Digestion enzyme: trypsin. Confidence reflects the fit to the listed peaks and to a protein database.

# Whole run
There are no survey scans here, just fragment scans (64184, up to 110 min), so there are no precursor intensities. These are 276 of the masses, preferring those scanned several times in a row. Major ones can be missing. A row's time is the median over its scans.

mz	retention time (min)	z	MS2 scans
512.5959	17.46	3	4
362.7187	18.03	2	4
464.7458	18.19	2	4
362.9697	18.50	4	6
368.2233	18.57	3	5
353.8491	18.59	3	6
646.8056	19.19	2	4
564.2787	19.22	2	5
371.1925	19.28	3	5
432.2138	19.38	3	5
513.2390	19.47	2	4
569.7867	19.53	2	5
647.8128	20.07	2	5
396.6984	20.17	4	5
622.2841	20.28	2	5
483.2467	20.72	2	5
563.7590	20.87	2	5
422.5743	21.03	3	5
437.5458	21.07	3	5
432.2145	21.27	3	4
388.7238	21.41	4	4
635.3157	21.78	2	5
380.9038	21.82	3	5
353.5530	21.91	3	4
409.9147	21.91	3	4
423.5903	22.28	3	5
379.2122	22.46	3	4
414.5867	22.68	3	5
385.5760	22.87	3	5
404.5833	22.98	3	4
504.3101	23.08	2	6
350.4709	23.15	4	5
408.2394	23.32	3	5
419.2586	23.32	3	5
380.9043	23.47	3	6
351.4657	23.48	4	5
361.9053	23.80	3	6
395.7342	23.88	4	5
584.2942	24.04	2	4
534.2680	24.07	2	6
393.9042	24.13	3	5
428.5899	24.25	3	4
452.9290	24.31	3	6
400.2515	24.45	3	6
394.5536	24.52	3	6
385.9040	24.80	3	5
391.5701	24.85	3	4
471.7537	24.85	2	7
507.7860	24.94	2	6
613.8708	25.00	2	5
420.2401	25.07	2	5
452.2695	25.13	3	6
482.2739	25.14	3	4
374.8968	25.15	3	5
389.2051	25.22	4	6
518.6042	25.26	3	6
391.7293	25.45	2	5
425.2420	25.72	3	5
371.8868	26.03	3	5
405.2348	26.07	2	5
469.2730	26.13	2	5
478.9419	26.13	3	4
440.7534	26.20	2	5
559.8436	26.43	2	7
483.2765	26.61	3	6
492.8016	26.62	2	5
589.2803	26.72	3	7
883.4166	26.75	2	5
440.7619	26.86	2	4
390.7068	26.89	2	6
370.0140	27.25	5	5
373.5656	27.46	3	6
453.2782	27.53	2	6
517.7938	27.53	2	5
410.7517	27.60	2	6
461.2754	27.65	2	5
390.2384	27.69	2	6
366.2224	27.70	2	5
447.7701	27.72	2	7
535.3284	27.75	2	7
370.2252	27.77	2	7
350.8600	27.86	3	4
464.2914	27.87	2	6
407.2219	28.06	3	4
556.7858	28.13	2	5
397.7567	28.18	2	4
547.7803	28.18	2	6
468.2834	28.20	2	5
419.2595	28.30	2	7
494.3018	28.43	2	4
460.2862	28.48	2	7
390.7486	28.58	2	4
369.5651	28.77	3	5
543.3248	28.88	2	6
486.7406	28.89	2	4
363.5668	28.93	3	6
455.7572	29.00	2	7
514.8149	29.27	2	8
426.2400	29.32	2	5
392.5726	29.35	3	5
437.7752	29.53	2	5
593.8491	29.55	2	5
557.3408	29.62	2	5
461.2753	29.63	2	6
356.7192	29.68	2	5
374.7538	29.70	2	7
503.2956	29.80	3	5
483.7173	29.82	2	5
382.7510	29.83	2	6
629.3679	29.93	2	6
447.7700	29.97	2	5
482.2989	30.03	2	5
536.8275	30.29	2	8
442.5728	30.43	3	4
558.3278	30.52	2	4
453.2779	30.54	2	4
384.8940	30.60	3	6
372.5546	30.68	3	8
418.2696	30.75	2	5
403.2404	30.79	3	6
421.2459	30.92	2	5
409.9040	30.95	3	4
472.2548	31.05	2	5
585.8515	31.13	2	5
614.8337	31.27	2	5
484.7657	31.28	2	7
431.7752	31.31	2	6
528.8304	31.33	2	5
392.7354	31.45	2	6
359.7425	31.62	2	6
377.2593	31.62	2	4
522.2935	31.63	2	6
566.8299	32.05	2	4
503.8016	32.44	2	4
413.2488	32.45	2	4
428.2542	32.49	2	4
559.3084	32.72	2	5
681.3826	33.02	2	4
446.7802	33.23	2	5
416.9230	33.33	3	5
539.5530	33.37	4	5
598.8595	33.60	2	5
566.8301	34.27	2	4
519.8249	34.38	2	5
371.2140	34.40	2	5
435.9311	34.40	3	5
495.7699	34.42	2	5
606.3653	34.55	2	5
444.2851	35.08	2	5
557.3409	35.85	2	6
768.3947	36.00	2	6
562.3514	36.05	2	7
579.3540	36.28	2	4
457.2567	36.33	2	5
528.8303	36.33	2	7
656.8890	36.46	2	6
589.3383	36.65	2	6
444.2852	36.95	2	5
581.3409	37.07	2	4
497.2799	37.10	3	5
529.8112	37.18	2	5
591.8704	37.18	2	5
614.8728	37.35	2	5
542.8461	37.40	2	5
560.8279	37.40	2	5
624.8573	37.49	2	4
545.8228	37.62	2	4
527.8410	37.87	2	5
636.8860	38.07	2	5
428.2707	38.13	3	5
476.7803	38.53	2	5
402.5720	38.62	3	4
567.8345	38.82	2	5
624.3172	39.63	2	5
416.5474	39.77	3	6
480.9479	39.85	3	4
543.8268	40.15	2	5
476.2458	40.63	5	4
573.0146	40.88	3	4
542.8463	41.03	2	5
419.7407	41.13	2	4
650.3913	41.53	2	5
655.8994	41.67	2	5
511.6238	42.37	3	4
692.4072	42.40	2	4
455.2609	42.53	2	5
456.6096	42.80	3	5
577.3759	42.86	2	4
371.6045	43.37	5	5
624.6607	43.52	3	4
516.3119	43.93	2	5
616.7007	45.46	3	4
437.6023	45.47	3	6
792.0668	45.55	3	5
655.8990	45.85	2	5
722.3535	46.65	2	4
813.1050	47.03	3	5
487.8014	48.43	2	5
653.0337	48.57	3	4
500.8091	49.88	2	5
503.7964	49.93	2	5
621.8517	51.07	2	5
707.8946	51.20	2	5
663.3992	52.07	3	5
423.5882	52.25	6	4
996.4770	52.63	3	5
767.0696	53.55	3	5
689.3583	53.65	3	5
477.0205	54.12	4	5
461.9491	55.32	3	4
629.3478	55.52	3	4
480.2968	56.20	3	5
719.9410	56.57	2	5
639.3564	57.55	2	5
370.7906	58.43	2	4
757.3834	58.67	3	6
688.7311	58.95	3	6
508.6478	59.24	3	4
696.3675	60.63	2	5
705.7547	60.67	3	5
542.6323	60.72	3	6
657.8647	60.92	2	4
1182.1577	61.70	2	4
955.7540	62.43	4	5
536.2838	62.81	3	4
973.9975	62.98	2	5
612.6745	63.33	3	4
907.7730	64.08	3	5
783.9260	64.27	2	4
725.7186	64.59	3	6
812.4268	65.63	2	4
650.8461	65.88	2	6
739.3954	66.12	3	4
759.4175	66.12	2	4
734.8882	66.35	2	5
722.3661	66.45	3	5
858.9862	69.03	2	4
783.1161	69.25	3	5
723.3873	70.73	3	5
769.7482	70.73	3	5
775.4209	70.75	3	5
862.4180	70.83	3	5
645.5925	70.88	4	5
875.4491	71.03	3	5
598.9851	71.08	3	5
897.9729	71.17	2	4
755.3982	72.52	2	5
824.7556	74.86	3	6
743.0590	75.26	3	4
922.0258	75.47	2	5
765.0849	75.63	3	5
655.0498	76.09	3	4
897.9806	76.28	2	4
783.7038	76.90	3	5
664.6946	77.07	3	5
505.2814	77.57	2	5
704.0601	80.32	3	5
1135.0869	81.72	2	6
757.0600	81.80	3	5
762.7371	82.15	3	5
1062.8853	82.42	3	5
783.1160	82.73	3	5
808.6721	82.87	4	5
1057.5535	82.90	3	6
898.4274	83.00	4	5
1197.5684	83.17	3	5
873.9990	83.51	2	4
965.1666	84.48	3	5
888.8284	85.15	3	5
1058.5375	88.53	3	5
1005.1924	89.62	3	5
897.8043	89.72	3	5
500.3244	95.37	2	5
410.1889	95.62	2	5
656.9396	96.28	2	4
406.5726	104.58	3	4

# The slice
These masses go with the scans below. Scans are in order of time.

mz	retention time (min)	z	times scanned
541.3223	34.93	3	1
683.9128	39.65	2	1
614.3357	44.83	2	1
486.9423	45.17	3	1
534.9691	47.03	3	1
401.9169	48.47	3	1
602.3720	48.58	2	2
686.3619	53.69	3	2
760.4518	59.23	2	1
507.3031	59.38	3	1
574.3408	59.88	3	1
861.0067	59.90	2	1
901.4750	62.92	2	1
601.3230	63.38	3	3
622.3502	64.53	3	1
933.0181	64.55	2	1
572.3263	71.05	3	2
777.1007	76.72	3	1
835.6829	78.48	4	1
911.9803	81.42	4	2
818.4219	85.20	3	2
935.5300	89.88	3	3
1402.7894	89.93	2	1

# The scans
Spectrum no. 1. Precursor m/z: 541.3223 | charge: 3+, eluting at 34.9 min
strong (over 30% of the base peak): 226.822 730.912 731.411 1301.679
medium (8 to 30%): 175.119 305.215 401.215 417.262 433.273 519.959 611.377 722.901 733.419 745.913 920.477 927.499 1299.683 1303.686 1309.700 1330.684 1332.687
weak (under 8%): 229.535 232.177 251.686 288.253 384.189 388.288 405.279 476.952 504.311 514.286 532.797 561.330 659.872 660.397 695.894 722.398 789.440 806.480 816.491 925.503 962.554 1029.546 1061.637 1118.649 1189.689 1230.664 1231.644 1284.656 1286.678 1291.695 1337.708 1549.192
ID: (+304.21)-QAGVEK(+304.21)PER 0.99
Interpreted peaks: y1+ at 175.119, b6++ at 611.377, y3+ at 401.215, b1+ at 433.273, y4++ at 417.262, intact tag at 305.215, b5+ at 789.440, b3+ at 561.330, y3-NH3+ at 384.189, b4+ at 660.397, y8+ at 1189.689, y7+ at 1118.649, b2+ at 504.311, y6+ at 1061.637, y5+ at 962.554, y4-NH3+ at 816.491, a1+ at 405.279

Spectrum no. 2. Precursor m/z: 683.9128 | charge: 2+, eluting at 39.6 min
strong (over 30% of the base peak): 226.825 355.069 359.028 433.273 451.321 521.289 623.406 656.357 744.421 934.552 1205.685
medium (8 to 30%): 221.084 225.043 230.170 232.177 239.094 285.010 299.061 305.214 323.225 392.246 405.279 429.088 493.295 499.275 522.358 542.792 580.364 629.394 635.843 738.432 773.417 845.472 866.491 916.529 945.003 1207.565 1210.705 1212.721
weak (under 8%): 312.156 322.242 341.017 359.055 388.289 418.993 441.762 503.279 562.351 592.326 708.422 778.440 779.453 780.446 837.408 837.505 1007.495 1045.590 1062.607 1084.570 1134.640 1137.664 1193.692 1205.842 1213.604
ID: (+304.21)-QPVDTAK(+304.21) 0.99
Interpreted peaks: b1+ at 433.273, y6+ at 934.552, y1+ at 451.321, y3+ at 623.406, b4+ at 744.421, a1+ at 405.279, y4+ at 738.432, intact tag at 305.214, b3+ at 629.394, y2+ at 522.358, b5+ at 845.472, y5+ at 837.505, int(PVD) at 312.156

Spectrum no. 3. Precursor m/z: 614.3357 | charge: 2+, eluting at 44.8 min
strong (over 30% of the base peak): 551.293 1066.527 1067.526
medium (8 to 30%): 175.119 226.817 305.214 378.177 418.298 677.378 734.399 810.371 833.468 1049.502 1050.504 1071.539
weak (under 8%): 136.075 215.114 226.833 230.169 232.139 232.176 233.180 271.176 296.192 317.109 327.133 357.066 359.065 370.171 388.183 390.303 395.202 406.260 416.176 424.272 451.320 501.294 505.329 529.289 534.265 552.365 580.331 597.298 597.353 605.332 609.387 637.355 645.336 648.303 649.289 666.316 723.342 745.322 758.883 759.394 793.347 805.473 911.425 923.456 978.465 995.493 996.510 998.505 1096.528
ID: (+304.21)-ISGDGVYGR 0.99
Interpreted peaks: y5+ at 551.293, b5+ at 734.399, b4+ at 677.378, y8+ at 810.371, b6+ at 833.468, y3-NH3+ at 378.177, b1+ at 418.298, y1+ at 175.119, intact tag at 305.214, imm. Y at 136.075, a1+ at 390.303, a6+ at 805.473, p-H2O++ at 605.332, y3+ at 395.202, y7+ at 723.342, y2-NH3+ at 215.114, y2+ at 232.139, b2+ at 505.329, y8-NH3+ at 793.347, y5-NH3+ at 534.265, y6+ at 666.316, y6-NH3+ at 649.289, int(SGDG) at 317.109, y6-H2O+ at 648.303

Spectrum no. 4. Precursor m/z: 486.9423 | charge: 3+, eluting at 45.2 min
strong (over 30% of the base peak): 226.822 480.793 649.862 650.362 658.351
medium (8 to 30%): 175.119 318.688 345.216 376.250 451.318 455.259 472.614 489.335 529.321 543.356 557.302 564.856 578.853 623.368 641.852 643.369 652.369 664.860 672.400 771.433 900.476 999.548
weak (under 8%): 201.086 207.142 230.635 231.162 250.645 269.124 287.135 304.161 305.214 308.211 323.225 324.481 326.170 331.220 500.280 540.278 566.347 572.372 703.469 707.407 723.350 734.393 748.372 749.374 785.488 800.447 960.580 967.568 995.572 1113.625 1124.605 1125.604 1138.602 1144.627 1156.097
ID: (+304.21)-ALM(+15.99)AEGDK(+304.21) 0.90
Interpreted peaks: b2+ at 489.335, y1+ at 451.318, b1+ at 376.250, y3+ at 623.368, intact tag at 305.214, b3-CH4SO+ at 572.372, y2+ at 566.347, y4-H2O+ at 734.393, b4+ at 707.407
Looks chimeric with: (+304.21)-RVEITGPVER (3+, m/z 487.29): y1+ at 175.119, y2+ at 304.161, y4+ at 500.280, y5+ at 557.302, y6+ at 658.351, y7+ at 771.433, y8+ at 900.476, b6+ at 960.580, y9+ at 999.548

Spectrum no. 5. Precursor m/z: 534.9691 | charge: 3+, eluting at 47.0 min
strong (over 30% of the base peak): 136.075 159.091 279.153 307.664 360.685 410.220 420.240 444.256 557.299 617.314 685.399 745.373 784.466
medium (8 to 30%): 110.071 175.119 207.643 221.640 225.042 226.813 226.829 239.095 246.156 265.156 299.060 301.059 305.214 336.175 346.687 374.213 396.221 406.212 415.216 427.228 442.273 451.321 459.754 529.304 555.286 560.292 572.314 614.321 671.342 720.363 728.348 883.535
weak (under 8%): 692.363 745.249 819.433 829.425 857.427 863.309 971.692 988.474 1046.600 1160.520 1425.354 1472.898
ID: (+304.21)-DHYVVIQPTAR 0.99
Interpreted peaks: b2+ at 557.299, b3++ at 360.685, imm. Y at 136.075, y7+ at 784.466, b2++ at 279.153, b1+ at 420.240, y6+ at 685.399, y4+ at 444.256, b4++ at 410.220, y8+ at 883.535, y1+ at 175.119, y8++ at 442.273, imm. H at 110.071, y5+ at 572.314, y4-NH3+ at 427.228, b3+ at 720.363, b5++ at 459.754, y5-NH3+ at 555.286, intact tag at 305.214, y2+ at 246.156, y9+ at 1046.600, b4+ at 819.433, a3+ at 692.363
Looks chimeric with: (+304.21)-HGDGWQGWQAR (3+, m/z 534.60): y3+ at 374.213, y4+ at 560.292, b3+ at 614.321, y5+ at 617.314, b4+ at 671.342, y6+ at 745.373, b5+ at 857.427, y8+ at 988.474, y10+ at 1160.520

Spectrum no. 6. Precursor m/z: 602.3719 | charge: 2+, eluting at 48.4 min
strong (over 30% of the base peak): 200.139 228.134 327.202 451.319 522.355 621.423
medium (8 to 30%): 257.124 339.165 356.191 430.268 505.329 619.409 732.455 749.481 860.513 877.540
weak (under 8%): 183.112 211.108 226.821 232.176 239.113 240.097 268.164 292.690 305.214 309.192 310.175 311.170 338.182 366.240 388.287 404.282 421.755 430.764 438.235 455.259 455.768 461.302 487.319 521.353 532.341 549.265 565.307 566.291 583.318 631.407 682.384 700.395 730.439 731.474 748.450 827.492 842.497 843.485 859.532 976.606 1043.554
ID: NLVQQVAK(+304.21) 0.99
Interpreted peaks: y2+ at 522.355, y1+ at 451.319, y3+ at 621.423, b2+ at 228.134, a2+ at 200.139, b3+ at 327.202, y4+ at 749.481, y2-NH3+ at 505.329, y5+ at 877.540, y5-NH3+ at 860.513, y4-NH3+ at 732.455, int(VQQ) at 356.191, int(QQ) at 257.124, intact tag at 305.214, b4+ at 455.259, b3-NH3+ at 310.175, y4-H2O+ at 731.474, b5+ at 583.318, b3-H2O+ at 309.192, y6+ at 976.606, b2-NH3+ at 211.108, y5-NH3++ at 430.764, b5-NH3+ at 566.291, b4-NH3+ at 438.235, b6+ at 682.384, b5-H2O+ at 565.307

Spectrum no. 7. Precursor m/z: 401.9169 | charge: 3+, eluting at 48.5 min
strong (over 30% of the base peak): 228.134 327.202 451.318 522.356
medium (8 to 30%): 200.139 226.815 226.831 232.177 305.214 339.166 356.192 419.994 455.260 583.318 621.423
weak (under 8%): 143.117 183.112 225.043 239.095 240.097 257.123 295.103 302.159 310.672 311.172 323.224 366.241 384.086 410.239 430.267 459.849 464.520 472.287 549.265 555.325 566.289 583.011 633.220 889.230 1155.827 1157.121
Same neutral mass as scan 6, at another charge and at about the same time. The peaks in common include scan 6's b2+, b3+, b4+, b5+, y1+, y2+ and y3+.
ID: NLVQQVAK(+304.21) 0.99
Interpreted peaks: y2+ at 522.356, y1+ at 451.318, b2+ at 228.134, b3+ at 327.202, a2+ at 200.139, int(VQQ) at 356.192, b4+ at 455.260, y3+ at 621.423, intact tag at 305.214, b5+ at 583.318, int(QQ) at 257.123, b5-NH3+ at 566.289, a5+ at 555.325

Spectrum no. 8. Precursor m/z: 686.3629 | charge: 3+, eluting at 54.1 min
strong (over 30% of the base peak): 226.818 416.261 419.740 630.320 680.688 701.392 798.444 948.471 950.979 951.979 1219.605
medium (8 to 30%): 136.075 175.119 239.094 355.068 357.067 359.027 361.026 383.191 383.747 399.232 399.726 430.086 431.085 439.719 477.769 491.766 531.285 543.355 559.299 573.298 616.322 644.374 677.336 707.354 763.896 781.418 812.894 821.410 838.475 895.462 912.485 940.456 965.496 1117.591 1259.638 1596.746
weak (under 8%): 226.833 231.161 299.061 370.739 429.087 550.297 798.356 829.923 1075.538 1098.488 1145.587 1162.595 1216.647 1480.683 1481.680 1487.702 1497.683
ID: (+304.21)-RVYDGSYNPGLDQIR 0.99
Interpreted peaks: y7+ at 798.444, b8++ at 630.320, b4++ at 419.740, y11+ at 1219.605, y3+ at 416.261, p-NH3+++ at 680.688, y6+ at 701.392, y7++ at 399.726, b8+ at 1259.638, b7++ at 573.298, b12++ at 821.410, y1+ at 175.119, b10++ at 707.354, y8+ at 912.485, imm. Y at 136.075, b6-NH3+ at 965.496, b4+ at 838.475, int(PGLD) at 383.191, y5+ at 644.374, y4+ at 531.285, y7-NH3+ at 781.418, b6++ at 491.766, a7+ at 1117.591, b11++ at 763.896, b2-NH3+ at 543.355, y3-NH3+ at 399.232, y14+ at 1596.746, b12-NH3++ at 812.894, y8-NH3+ at 895.462, y9+ at 1075.538, b1++ at 231.161, y13+ at 1497.683, b7+ at 1145.587

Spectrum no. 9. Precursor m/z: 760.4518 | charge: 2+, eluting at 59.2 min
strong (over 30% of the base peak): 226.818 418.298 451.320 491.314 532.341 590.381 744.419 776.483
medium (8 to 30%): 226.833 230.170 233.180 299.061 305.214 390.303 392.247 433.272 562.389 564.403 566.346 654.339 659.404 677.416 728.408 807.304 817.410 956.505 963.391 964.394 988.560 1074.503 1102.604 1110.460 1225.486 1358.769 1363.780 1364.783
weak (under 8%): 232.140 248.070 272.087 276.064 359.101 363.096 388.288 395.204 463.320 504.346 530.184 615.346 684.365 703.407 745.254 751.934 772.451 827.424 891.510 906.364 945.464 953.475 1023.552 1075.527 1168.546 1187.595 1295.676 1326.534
ID: (+304.21)-INPDPDLK(+304.21) 0.99
Interpreted peaks: y4+ at 776.483, b4+ at 744.419, b2+ at 532.341, b1+ at 418.298, y1+ at 451.320, y2+ at 564.403, y6+ at 988.560, intact tag at 305.214, a1+ at 390.303, b6+ at 956.505, y7+ at 1102.604, y5+ at 891.510, p-NH3++ at 751.934, a2+ at 504.346

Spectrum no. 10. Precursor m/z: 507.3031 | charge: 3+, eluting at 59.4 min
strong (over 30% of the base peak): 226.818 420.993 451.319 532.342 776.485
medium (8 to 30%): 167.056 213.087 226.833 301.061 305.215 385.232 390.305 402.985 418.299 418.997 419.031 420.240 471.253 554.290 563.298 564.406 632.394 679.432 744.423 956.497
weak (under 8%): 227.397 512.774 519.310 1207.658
Same neutral mass as scan 9, at another charge and at about the same time. Shared peaks include scan 9's b1+, b2+, b4+, b6+, y1+, y2+ and y4+.
ID: (+304.21)-INPDPDLK(+304.21) 0.99
Interpreted peaks: y1+ at 451.319, b2+ at 532.342, y4+ at 776.485, int(PD) at 213.087, b1+ at 418.299, y2+ at 564.406, b4+ at 744.423, y3+ at 679.432, intact tag at 305.215, a1+ at 390.305, b6+ at 956.497

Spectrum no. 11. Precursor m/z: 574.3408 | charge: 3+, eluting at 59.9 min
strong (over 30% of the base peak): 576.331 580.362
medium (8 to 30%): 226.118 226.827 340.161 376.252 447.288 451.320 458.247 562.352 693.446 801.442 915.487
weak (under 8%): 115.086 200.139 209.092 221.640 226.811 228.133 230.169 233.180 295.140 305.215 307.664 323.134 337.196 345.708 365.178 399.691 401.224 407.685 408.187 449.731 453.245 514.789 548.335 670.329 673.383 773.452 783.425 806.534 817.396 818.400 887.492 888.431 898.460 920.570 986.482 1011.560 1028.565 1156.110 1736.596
ID: (+304.21)-AAEPQNLIEK(+304.21) 0.99
Interpreted peaks: b3+ at 576.331, y2+ at 580.362, y3+ at 693.446, y1+ at 451.320, int(PQN) at 340.161, b2+ at 447.288, b5+ at 801.442, int(PQ) at 226.118, b6+ at 915.487, y2-H2O+ at 562.352, b1+ at 376.252, a3+ at 548.335, b4+ at 673.383, intact tag at 305.215, int(NL-CO) at 200.139, y4+ at 806.534, y5+ at 920.570, a6+ at 887.492, a5+ at 773.452, b6-NH3+ at 898.460, int(PQNL) at 453.245, int(NL) at 228.133, b7+ at 1028.565, b5-H2O+ at 783.425

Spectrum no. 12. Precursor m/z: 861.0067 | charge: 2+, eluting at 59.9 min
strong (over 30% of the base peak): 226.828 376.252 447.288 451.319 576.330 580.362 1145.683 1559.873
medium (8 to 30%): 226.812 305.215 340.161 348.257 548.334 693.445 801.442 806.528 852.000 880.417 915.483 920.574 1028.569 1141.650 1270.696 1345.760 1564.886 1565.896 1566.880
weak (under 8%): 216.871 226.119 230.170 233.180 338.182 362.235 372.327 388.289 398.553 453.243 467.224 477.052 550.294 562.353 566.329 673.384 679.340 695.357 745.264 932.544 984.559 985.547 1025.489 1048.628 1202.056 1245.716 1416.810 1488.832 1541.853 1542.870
The same neutral mass as scan 11, in a different charge state and at about the same time. Recurring here: scan 11's b5+, b6+, b7+, y1+, y2+, y3+, y4+ and y5+.
ID: (+304.21)-AAEPQNLIEK(+304.21) 0.99
Interpreted peaks: b3+ at 576.330, y7+ at 1145.683, y1+ at 451.319, y2+ at 580.362, b2+ at 447.288, b1+ at 376.252, b7+ at 1028.569, y3+ at 693.445, b6+ at 915.483, a3+ at 548.334, y9+ at 1345.760, b9+ at 1270.696, intact tag at 305.215, p-H2O++ at 852.000, y4+ at 806.528, b8+ at 1141.650, a1+ at 348.257, int(PQN) at 340.161, b5+ at 801.442, y5+ at 920.574, int(PQNL) at 453.243, y6+ at 1048.628, int(PQNLI) at 566.329, b4+ at 673.384, y2-H2O+ at 562.353, int(PQ) at 226.119

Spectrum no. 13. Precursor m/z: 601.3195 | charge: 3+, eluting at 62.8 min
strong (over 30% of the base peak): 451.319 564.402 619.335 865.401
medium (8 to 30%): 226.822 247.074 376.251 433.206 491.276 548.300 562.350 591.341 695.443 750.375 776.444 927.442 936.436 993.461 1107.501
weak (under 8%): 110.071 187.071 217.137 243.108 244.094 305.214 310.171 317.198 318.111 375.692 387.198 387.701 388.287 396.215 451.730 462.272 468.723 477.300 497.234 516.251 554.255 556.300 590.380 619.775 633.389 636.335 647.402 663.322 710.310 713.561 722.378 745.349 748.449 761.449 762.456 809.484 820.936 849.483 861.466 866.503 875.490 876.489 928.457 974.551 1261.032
ID: (+304.21)-ADGAMDAGNMLK(+304.21) 0.99
Interpreted peaks: b4+ at 619.335, y1+ at 451.319, y2+ at 564.402, b6+ at 865.401, b5+ at 750.375, int(MD) at 247.074, b3+ at 548.300, y3+ at 695.443, b8+ at 993.461, b2+ at 491.276, a4+ at 591.341, b7+ at 936.436, b9+ at 1107.501, b1+ at 376.251, int(DA) at 187.071, int(AMD) at 318.111, int(AGN) at 243.108, intact tag at 305.214, int(DGA) at 244.094, y5-NH3+ at 849.483, y4+ at 809.484, y5+ at 866.503, a5+ at 722.378

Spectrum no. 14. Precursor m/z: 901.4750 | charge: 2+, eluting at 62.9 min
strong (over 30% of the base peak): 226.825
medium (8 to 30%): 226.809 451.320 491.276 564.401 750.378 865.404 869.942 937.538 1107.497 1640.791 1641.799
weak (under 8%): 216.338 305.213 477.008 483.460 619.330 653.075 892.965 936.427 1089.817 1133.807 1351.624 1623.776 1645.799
The same neutral mass as scan 13, in a different charge state and at about the same time. The peaks in common include that scan's b2+, b4+, b5+, b6+, b7+, b9+, y1+ and y2+.
ID: (+304.21)-ADGAMDAGNMLK(+304.21) 0.99
Interpreted peaks: y1+ at 451.320, y2+ at 564.401, b2+ at 491.276, b9+ at 1107.497, b6+ at 865.404, b5+ at 750.378, y6+ at 937.538, intact tag at 305.213, b11+ at 1351.624, b4+ at 619.330, b7+ at 936.427, p-NH3++ at 892.965

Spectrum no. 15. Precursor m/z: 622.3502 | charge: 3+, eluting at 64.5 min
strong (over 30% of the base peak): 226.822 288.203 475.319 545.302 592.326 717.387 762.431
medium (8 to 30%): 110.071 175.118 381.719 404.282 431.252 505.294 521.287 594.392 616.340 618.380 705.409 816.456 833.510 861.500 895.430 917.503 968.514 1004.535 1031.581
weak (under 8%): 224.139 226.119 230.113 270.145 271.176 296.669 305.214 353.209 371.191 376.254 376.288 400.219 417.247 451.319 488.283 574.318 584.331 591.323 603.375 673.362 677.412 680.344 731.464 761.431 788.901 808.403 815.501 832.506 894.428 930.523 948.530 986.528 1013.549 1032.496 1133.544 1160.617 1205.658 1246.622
ID: (+304.21)-SEALGVSTVTAGAELR 0.99
Interpreted peaks: b5+ at 762.431, y7+ at 717.387, b3+ at 592.326, y2+ at 288.203, y5+ at 545.302, y10+ at 1004.535, y6+ at 616.340, b4+ at 705.409, y8+ at 816.456, b6+ at 861.500, y9+ at 917.503, b2+ at 521.287, y1+ at 175.118, b7-H2O+ at 930.523, intact tag at 305.214, b3-H2O+ at 574.318, int(TAG) at 230.113, y4+ at 488.283, y12+ at 1160.617, y2-NH3+ at 271.176, y10-H2O+ at 986.528, int(EALG) at 371.191, a4+ at 677.412, y3-NH3+ at 400.219, y3+ at 417.247, b7+ at 948.530
Looks chimeric with: (+304.21)-AEILTHSQFEDLR (3+, m/z 621.67): b2+ at 505.294, b3+ at 618.380, b4+ at 731.464, b5+ at 832.506, y7+ at 894.428

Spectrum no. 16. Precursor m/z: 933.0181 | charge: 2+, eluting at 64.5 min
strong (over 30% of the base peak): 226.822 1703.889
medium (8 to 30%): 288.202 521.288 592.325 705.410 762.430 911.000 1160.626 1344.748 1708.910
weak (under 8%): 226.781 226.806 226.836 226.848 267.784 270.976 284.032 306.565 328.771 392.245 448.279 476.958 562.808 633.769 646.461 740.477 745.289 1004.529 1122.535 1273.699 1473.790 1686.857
Same neutral mass as scan 15, in a different charge state and at about the same time. Recurring here: that scan's b2+, b3+, b4+, b5+, y2+, y10+ and y12+.
ID: (+304.21)-SEALGVSTVTAGAELR 0.90
Interpreted peaks: y12+ at 1160.626, b4+ at 705.410, y14+ at 1344.748, b2+ at 521.288, b3+ at 592.325, b5+ at 762.430, y2+ at 288.202, y15+ at 1473.790, b1+ at 392.245, y10+ at 1004.529, y13+ at 1273.699

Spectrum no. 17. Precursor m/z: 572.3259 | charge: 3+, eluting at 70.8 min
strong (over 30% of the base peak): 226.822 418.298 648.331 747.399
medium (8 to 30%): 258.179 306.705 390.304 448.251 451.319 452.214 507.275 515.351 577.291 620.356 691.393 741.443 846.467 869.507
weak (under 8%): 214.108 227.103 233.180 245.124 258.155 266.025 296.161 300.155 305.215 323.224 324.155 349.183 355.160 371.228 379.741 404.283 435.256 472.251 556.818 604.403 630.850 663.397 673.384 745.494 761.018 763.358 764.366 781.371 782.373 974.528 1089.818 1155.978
ID: (+304.21)-LPPEQVVAEVSSR 0.99
Interpreted peaks: b1+ at 418.298, y6+ at 648.331, y7+ at 747.399, b4+ at 741.443, int(PPEQ) at 452.214, y5+ at 577.291, y4+ at 448.251, y8+ at 846.467, b5+ at 869.507, a1+ at 390.304, b2+ at 515.351, int(PPE) at 324.155, y3+ at 349.183, intact tag at 305.215, int(VAE) at 300.155, int(PEQ) at 355.160, y9+ at 974.528, int(PE) at 227.103, y2-NH3+ at 245.124

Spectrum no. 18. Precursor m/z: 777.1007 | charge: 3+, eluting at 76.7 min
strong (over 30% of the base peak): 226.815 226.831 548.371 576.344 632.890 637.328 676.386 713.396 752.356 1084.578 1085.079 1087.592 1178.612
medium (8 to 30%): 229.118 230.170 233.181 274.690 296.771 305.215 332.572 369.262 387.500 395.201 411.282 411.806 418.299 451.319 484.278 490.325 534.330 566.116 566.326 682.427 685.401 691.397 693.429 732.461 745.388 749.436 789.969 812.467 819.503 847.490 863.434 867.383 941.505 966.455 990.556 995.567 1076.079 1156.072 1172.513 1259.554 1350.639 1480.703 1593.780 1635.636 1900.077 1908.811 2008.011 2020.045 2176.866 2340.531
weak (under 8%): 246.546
ID: (+304.21)-K(+304.21)IEGDIVVDDSLFDR 0.99
Interpreted peaks: y5+ at 637.328, b5++ at 576.344, b6++ at 632.890, y10+ at 1178.612, y6+ at 752.356, b1++ at 369.262, b7++ at 682.427, y7+ at 867.383, y8+ at 966.455, y12+ at 1350.639, intact tag at 305.215, b3++ at 490.325

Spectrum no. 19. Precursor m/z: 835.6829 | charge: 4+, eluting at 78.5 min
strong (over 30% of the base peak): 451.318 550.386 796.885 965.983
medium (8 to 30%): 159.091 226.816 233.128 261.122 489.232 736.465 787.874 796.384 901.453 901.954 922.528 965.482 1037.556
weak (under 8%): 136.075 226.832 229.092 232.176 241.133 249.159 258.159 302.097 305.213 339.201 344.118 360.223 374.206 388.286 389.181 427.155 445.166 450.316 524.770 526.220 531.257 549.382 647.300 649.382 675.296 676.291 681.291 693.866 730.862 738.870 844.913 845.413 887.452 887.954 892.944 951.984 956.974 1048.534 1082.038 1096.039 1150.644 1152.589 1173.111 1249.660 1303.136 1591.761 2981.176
ID: NNDTVHDFTK(+304.21)DPIQPYIDGEWVK(+304.21) 0.99
Interpreted peaks: y1+ at 451.318, y2+ at 550.386, b11++ isotope at 796.885, b14++ isotope at 965.983, imm. W at 159.091, b11++ at 796.384, y3+ at 736.465, b14++ at 965.482, b13++ isotope at 901.954, int(PY) at 261.122, int(PY-CO) at 233.128, b13++ at 901.453, b11-NH3++ at 787.874, y6+ at 1037.556, int(PYID) at 489.232, y5+ at 922.528, b12++ isotope at 845.413, b10++ at 738.870, y3-NH3++ at 360.223, int(PIQ) at 339.201, b14-NH3++ at 956.974, int(PYIDGE) at 675.296, b12++ at 844.913, b4-H2O+ at 427.155, b11+ at 1591.761, b4+ at 445.166, intact tag at 305.213, int(PYI) at 374.206, b6+ at 681.291, b13-NH3++ at 892.944, imm. Y at 136.075, int(DGE) at 302.097, int(TK(+304.21)D) at 649.382, b5-H2O+ at 526.220, b2+ at 229.092, int(QPY) at 389.181, b3+ at 344.118, y7+ at 1150.644, b11+++ at 531.257

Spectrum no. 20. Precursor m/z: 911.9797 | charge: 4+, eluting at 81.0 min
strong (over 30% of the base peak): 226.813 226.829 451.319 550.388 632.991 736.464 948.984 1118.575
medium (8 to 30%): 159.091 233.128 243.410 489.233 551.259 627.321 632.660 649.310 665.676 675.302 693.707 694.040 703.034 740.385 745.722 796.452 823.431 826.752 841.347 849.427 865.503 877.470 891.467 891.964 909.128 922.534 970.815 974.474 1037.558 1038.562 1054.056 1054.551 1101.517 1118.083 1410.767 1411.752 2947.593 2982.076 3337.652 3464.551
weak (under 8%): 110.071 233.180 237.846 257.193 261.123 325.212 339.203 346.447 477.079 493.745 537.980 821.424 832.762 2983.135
Against scan 19, the neutral mass is about 305.19 Da heavier. The peaks in common include that scan's y1+, y2+, y3+, y5+ and y6+. Shifted by that mass, divided by the ion's charge: that scan's b3+ to 649.310, b10++ to 891.467, b11++ to 948.984, b11+++ to 632.991, b13++ to 1054.056.
ID: (+304.21)-N(+0.98)NDTVHDFTK(+304.21)DPIQPYIDGEWVK(+304.21) 0.60; (+304.21)-NN(+0.98)DTVHDFTK(+304.21)DPIQPYIDGEWVK(+304.21) 0.40
Interpreted peaks for the first candidate: y1+ at 451.319, b11+++ at 632.991, y2+ at 550.388, b11++ at 948.984, y3+ at 736.464, b14++ isotope at 1118.575, b14+++ at 745.722, y5+ at 922.534, b7++ at 551.259, b13++ isotope at 1054.551, b5+ at 849.427, b3+ at 649.310, b13+++ at 703.034, y6+ at 1037.558, b14++ at 1118.083, imm. W at 159.091, b13++ at 1054.056, b10++ isotope at 891.964, b7+ at 1101.517, int(DFTK(+304.21)) at 796.452, y4+ at 865.503, int(PYID) at 489.233, int(PY-CO) at 233.128, b10++ at 891.467, y9+ at 1410.767, int(PYIDGE) at 675.302, int(PIQ) at 339.203, imm. H at 110.071, b6++ at 493.745, int(PY) at 261.123

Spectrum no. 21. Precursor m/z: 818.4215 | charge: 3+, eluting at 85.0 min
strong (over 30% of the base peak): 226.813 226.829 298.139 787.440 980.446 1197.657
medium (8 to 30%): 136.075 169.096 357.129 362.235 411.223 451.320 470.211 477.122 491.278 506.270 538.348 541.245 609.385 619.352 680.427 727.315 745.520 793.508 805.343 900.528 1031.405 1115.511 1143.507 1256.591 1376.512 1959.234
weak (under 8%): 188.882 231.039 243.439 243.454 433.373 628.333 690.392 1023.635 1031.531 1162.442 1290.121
ID: (+304.21)-GEGTSN(+0.98)EYLPAEIPALPSFR 0.90
Interpreted peaks: y7+ at 787.440, y11+ at 1197.657, b7+ at 980.446, int(PAE) at 298.139, imm. Y at 136.075, b8+ at 1143.507, b9+ at 1256.591, y8+ at 900.528, a8+ at 1115.511, int(LPAE) at 411.223, y4+ at 506.270, y5+ at 619.352, b1+ at 362.235, b2+ at 491.278, y6+ at 690.392

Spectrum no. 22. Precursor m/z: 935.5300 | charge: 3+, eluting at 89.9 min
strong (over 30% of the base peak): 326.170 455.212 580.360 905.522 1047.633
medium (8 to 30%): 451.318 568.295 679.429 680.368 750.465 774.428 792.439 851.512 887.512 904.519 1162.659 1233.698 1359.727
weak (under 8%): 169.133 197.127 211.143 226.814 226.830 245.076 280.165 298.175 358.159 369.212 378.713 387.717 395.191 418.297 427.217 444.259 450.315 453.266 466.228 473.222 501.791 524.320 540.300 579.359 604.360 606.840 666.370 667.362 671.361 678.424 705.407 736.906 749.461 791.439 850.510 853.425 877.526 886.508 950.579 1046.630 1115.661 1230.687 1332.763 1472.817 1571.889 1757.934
ID: (+304.21)-IADTSLPLDELVADPVTAVEK(+304.21) 0.99
Interpreted peaks: b6+ at 905.522, int(PLDE) at 455.212, y7+ at 1047.633, y2+ at 580.360, int(PLD) at 326.170, b6-H2O+ at 887.512, b5+ at 792.439, y3+ at 679.429, y5+ at 851.512, y1+ at 451.318, y4+ at 750.465, b5-H2O+ at 774.428, int(PLDEL) at 568.295, y8+ at 1162.659, y9+ at 1233.698, b10+ at 1359.727, b3+ at 604.360, y7++ at 524.320, a6+ at 877.526, b14+ at 1757.934, b8+ at 1115.661, int(SLP-H2O) at 280.165, b1+ at 418.297, int(SLP) at 298.175, int(PVTA) at 369.212, b9+ at 1230.687, b11+ at 1472.817, b4+ at 705.407, int(DE) at 245.076, int(PV-CO) at 169.133, int(PV) at 197.127, y6+ at 950.579, int(LDE) at 358.159, y10+ at 1332.763, int(PLDELV) at 667.362, b12+ at 1571.889, int(LP) at 211.143

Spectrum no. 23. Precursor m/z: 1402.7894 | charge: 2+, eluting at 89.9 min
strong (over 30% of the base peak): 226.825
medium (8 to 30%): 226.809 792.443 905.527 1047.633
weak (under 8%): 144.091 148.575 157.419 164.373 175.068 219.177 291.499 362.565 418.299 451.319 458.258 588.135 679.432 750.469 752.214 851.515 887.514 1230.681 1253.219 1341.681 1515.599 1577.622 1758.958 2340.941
The same neutral mass as scan 22, at another charge and at about the same time. Recurring here: that scan's b5+, b6+, b9+, y1+, y3+, y4+, y5+ and y7+.
ID: (+304.21)-IADTSLPLDELVADPVTAVEK(+304.21) 0.90
Interpreted peaks: b5+ at 792.443, y7+ at 1047.633, b6+ at 905.527, b1+ at 418.299, y5+ at 851.515, b6-H2O+ at 887.514, y4+ at 750.469, y3+ at 679.432, b9+ at 1230.681, y1+ at 451.319

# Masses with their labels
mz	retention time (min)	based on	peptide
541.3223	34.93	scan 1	(+304.21)-QAGVEK(+304.21)PER
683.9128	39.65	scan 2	(+304.21)-QPVDTAK(+304.21)
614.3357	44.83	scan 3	(+304.21)-ISGDGVYGR
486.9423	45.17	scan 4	(+304.21)-ALM(+15.99)AEGDK(+304.21)
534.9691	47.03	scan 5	(+304.21)-DHYVVIQPTAR
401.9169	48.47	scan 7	NLVQQVAK(+304.21)
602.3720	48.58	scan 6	NLVQQVAK(+304.21)
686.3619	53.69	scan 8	(+304.21)-RVYDGSYNPGLDQIR
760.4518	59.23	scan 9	(+304.21)-INPDPDLK(+304.21)
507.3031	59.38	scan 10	(+304.21)-INPDPDLK(+304.21)
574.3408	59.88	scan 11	(+304.21)-AAEPQNLIEK(+304.21)
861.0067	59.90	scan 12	(+304.21)-AAEPQNLIEK(+304.21)
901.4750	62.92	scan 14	(+304.21)-ADGAMDAGNMLK(+304.21)
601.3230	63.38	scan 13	(+304.21)-ADGAMDAGNMLK(+304.21)
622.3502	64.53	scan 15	(+304.21)-SEALGVSTVTAGAELR
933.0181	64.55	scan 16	(+304.21)-SEALGVSTVTAGAELR
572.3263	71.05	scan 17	(+304.21)-LPPEQVVAEVSSR
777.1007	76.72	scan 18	(+304.21)-K(+304.21)IEGDIVVDDSLFDR
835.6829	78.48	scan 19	NNDTVHDFTK(+304.21)DPIQPYIDGEWVK(+304.21)
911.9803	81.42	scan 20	(+304.21)-N(+0.98)NDTVHDFTK(+304.21)DPIQPYIDGEWVK(+304.21) (site uncertain)
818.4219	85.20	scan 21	(+304.21)-GEGTSN(+0.98)EYLPAEIPALPSFR
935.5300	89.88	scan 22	(+304.21)-IADTSLPLDELVADPVTAVEK(+304.21)
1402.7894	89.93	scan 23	(+304.21)-IADTSLPLDELVADPVTAVEK(+304.21)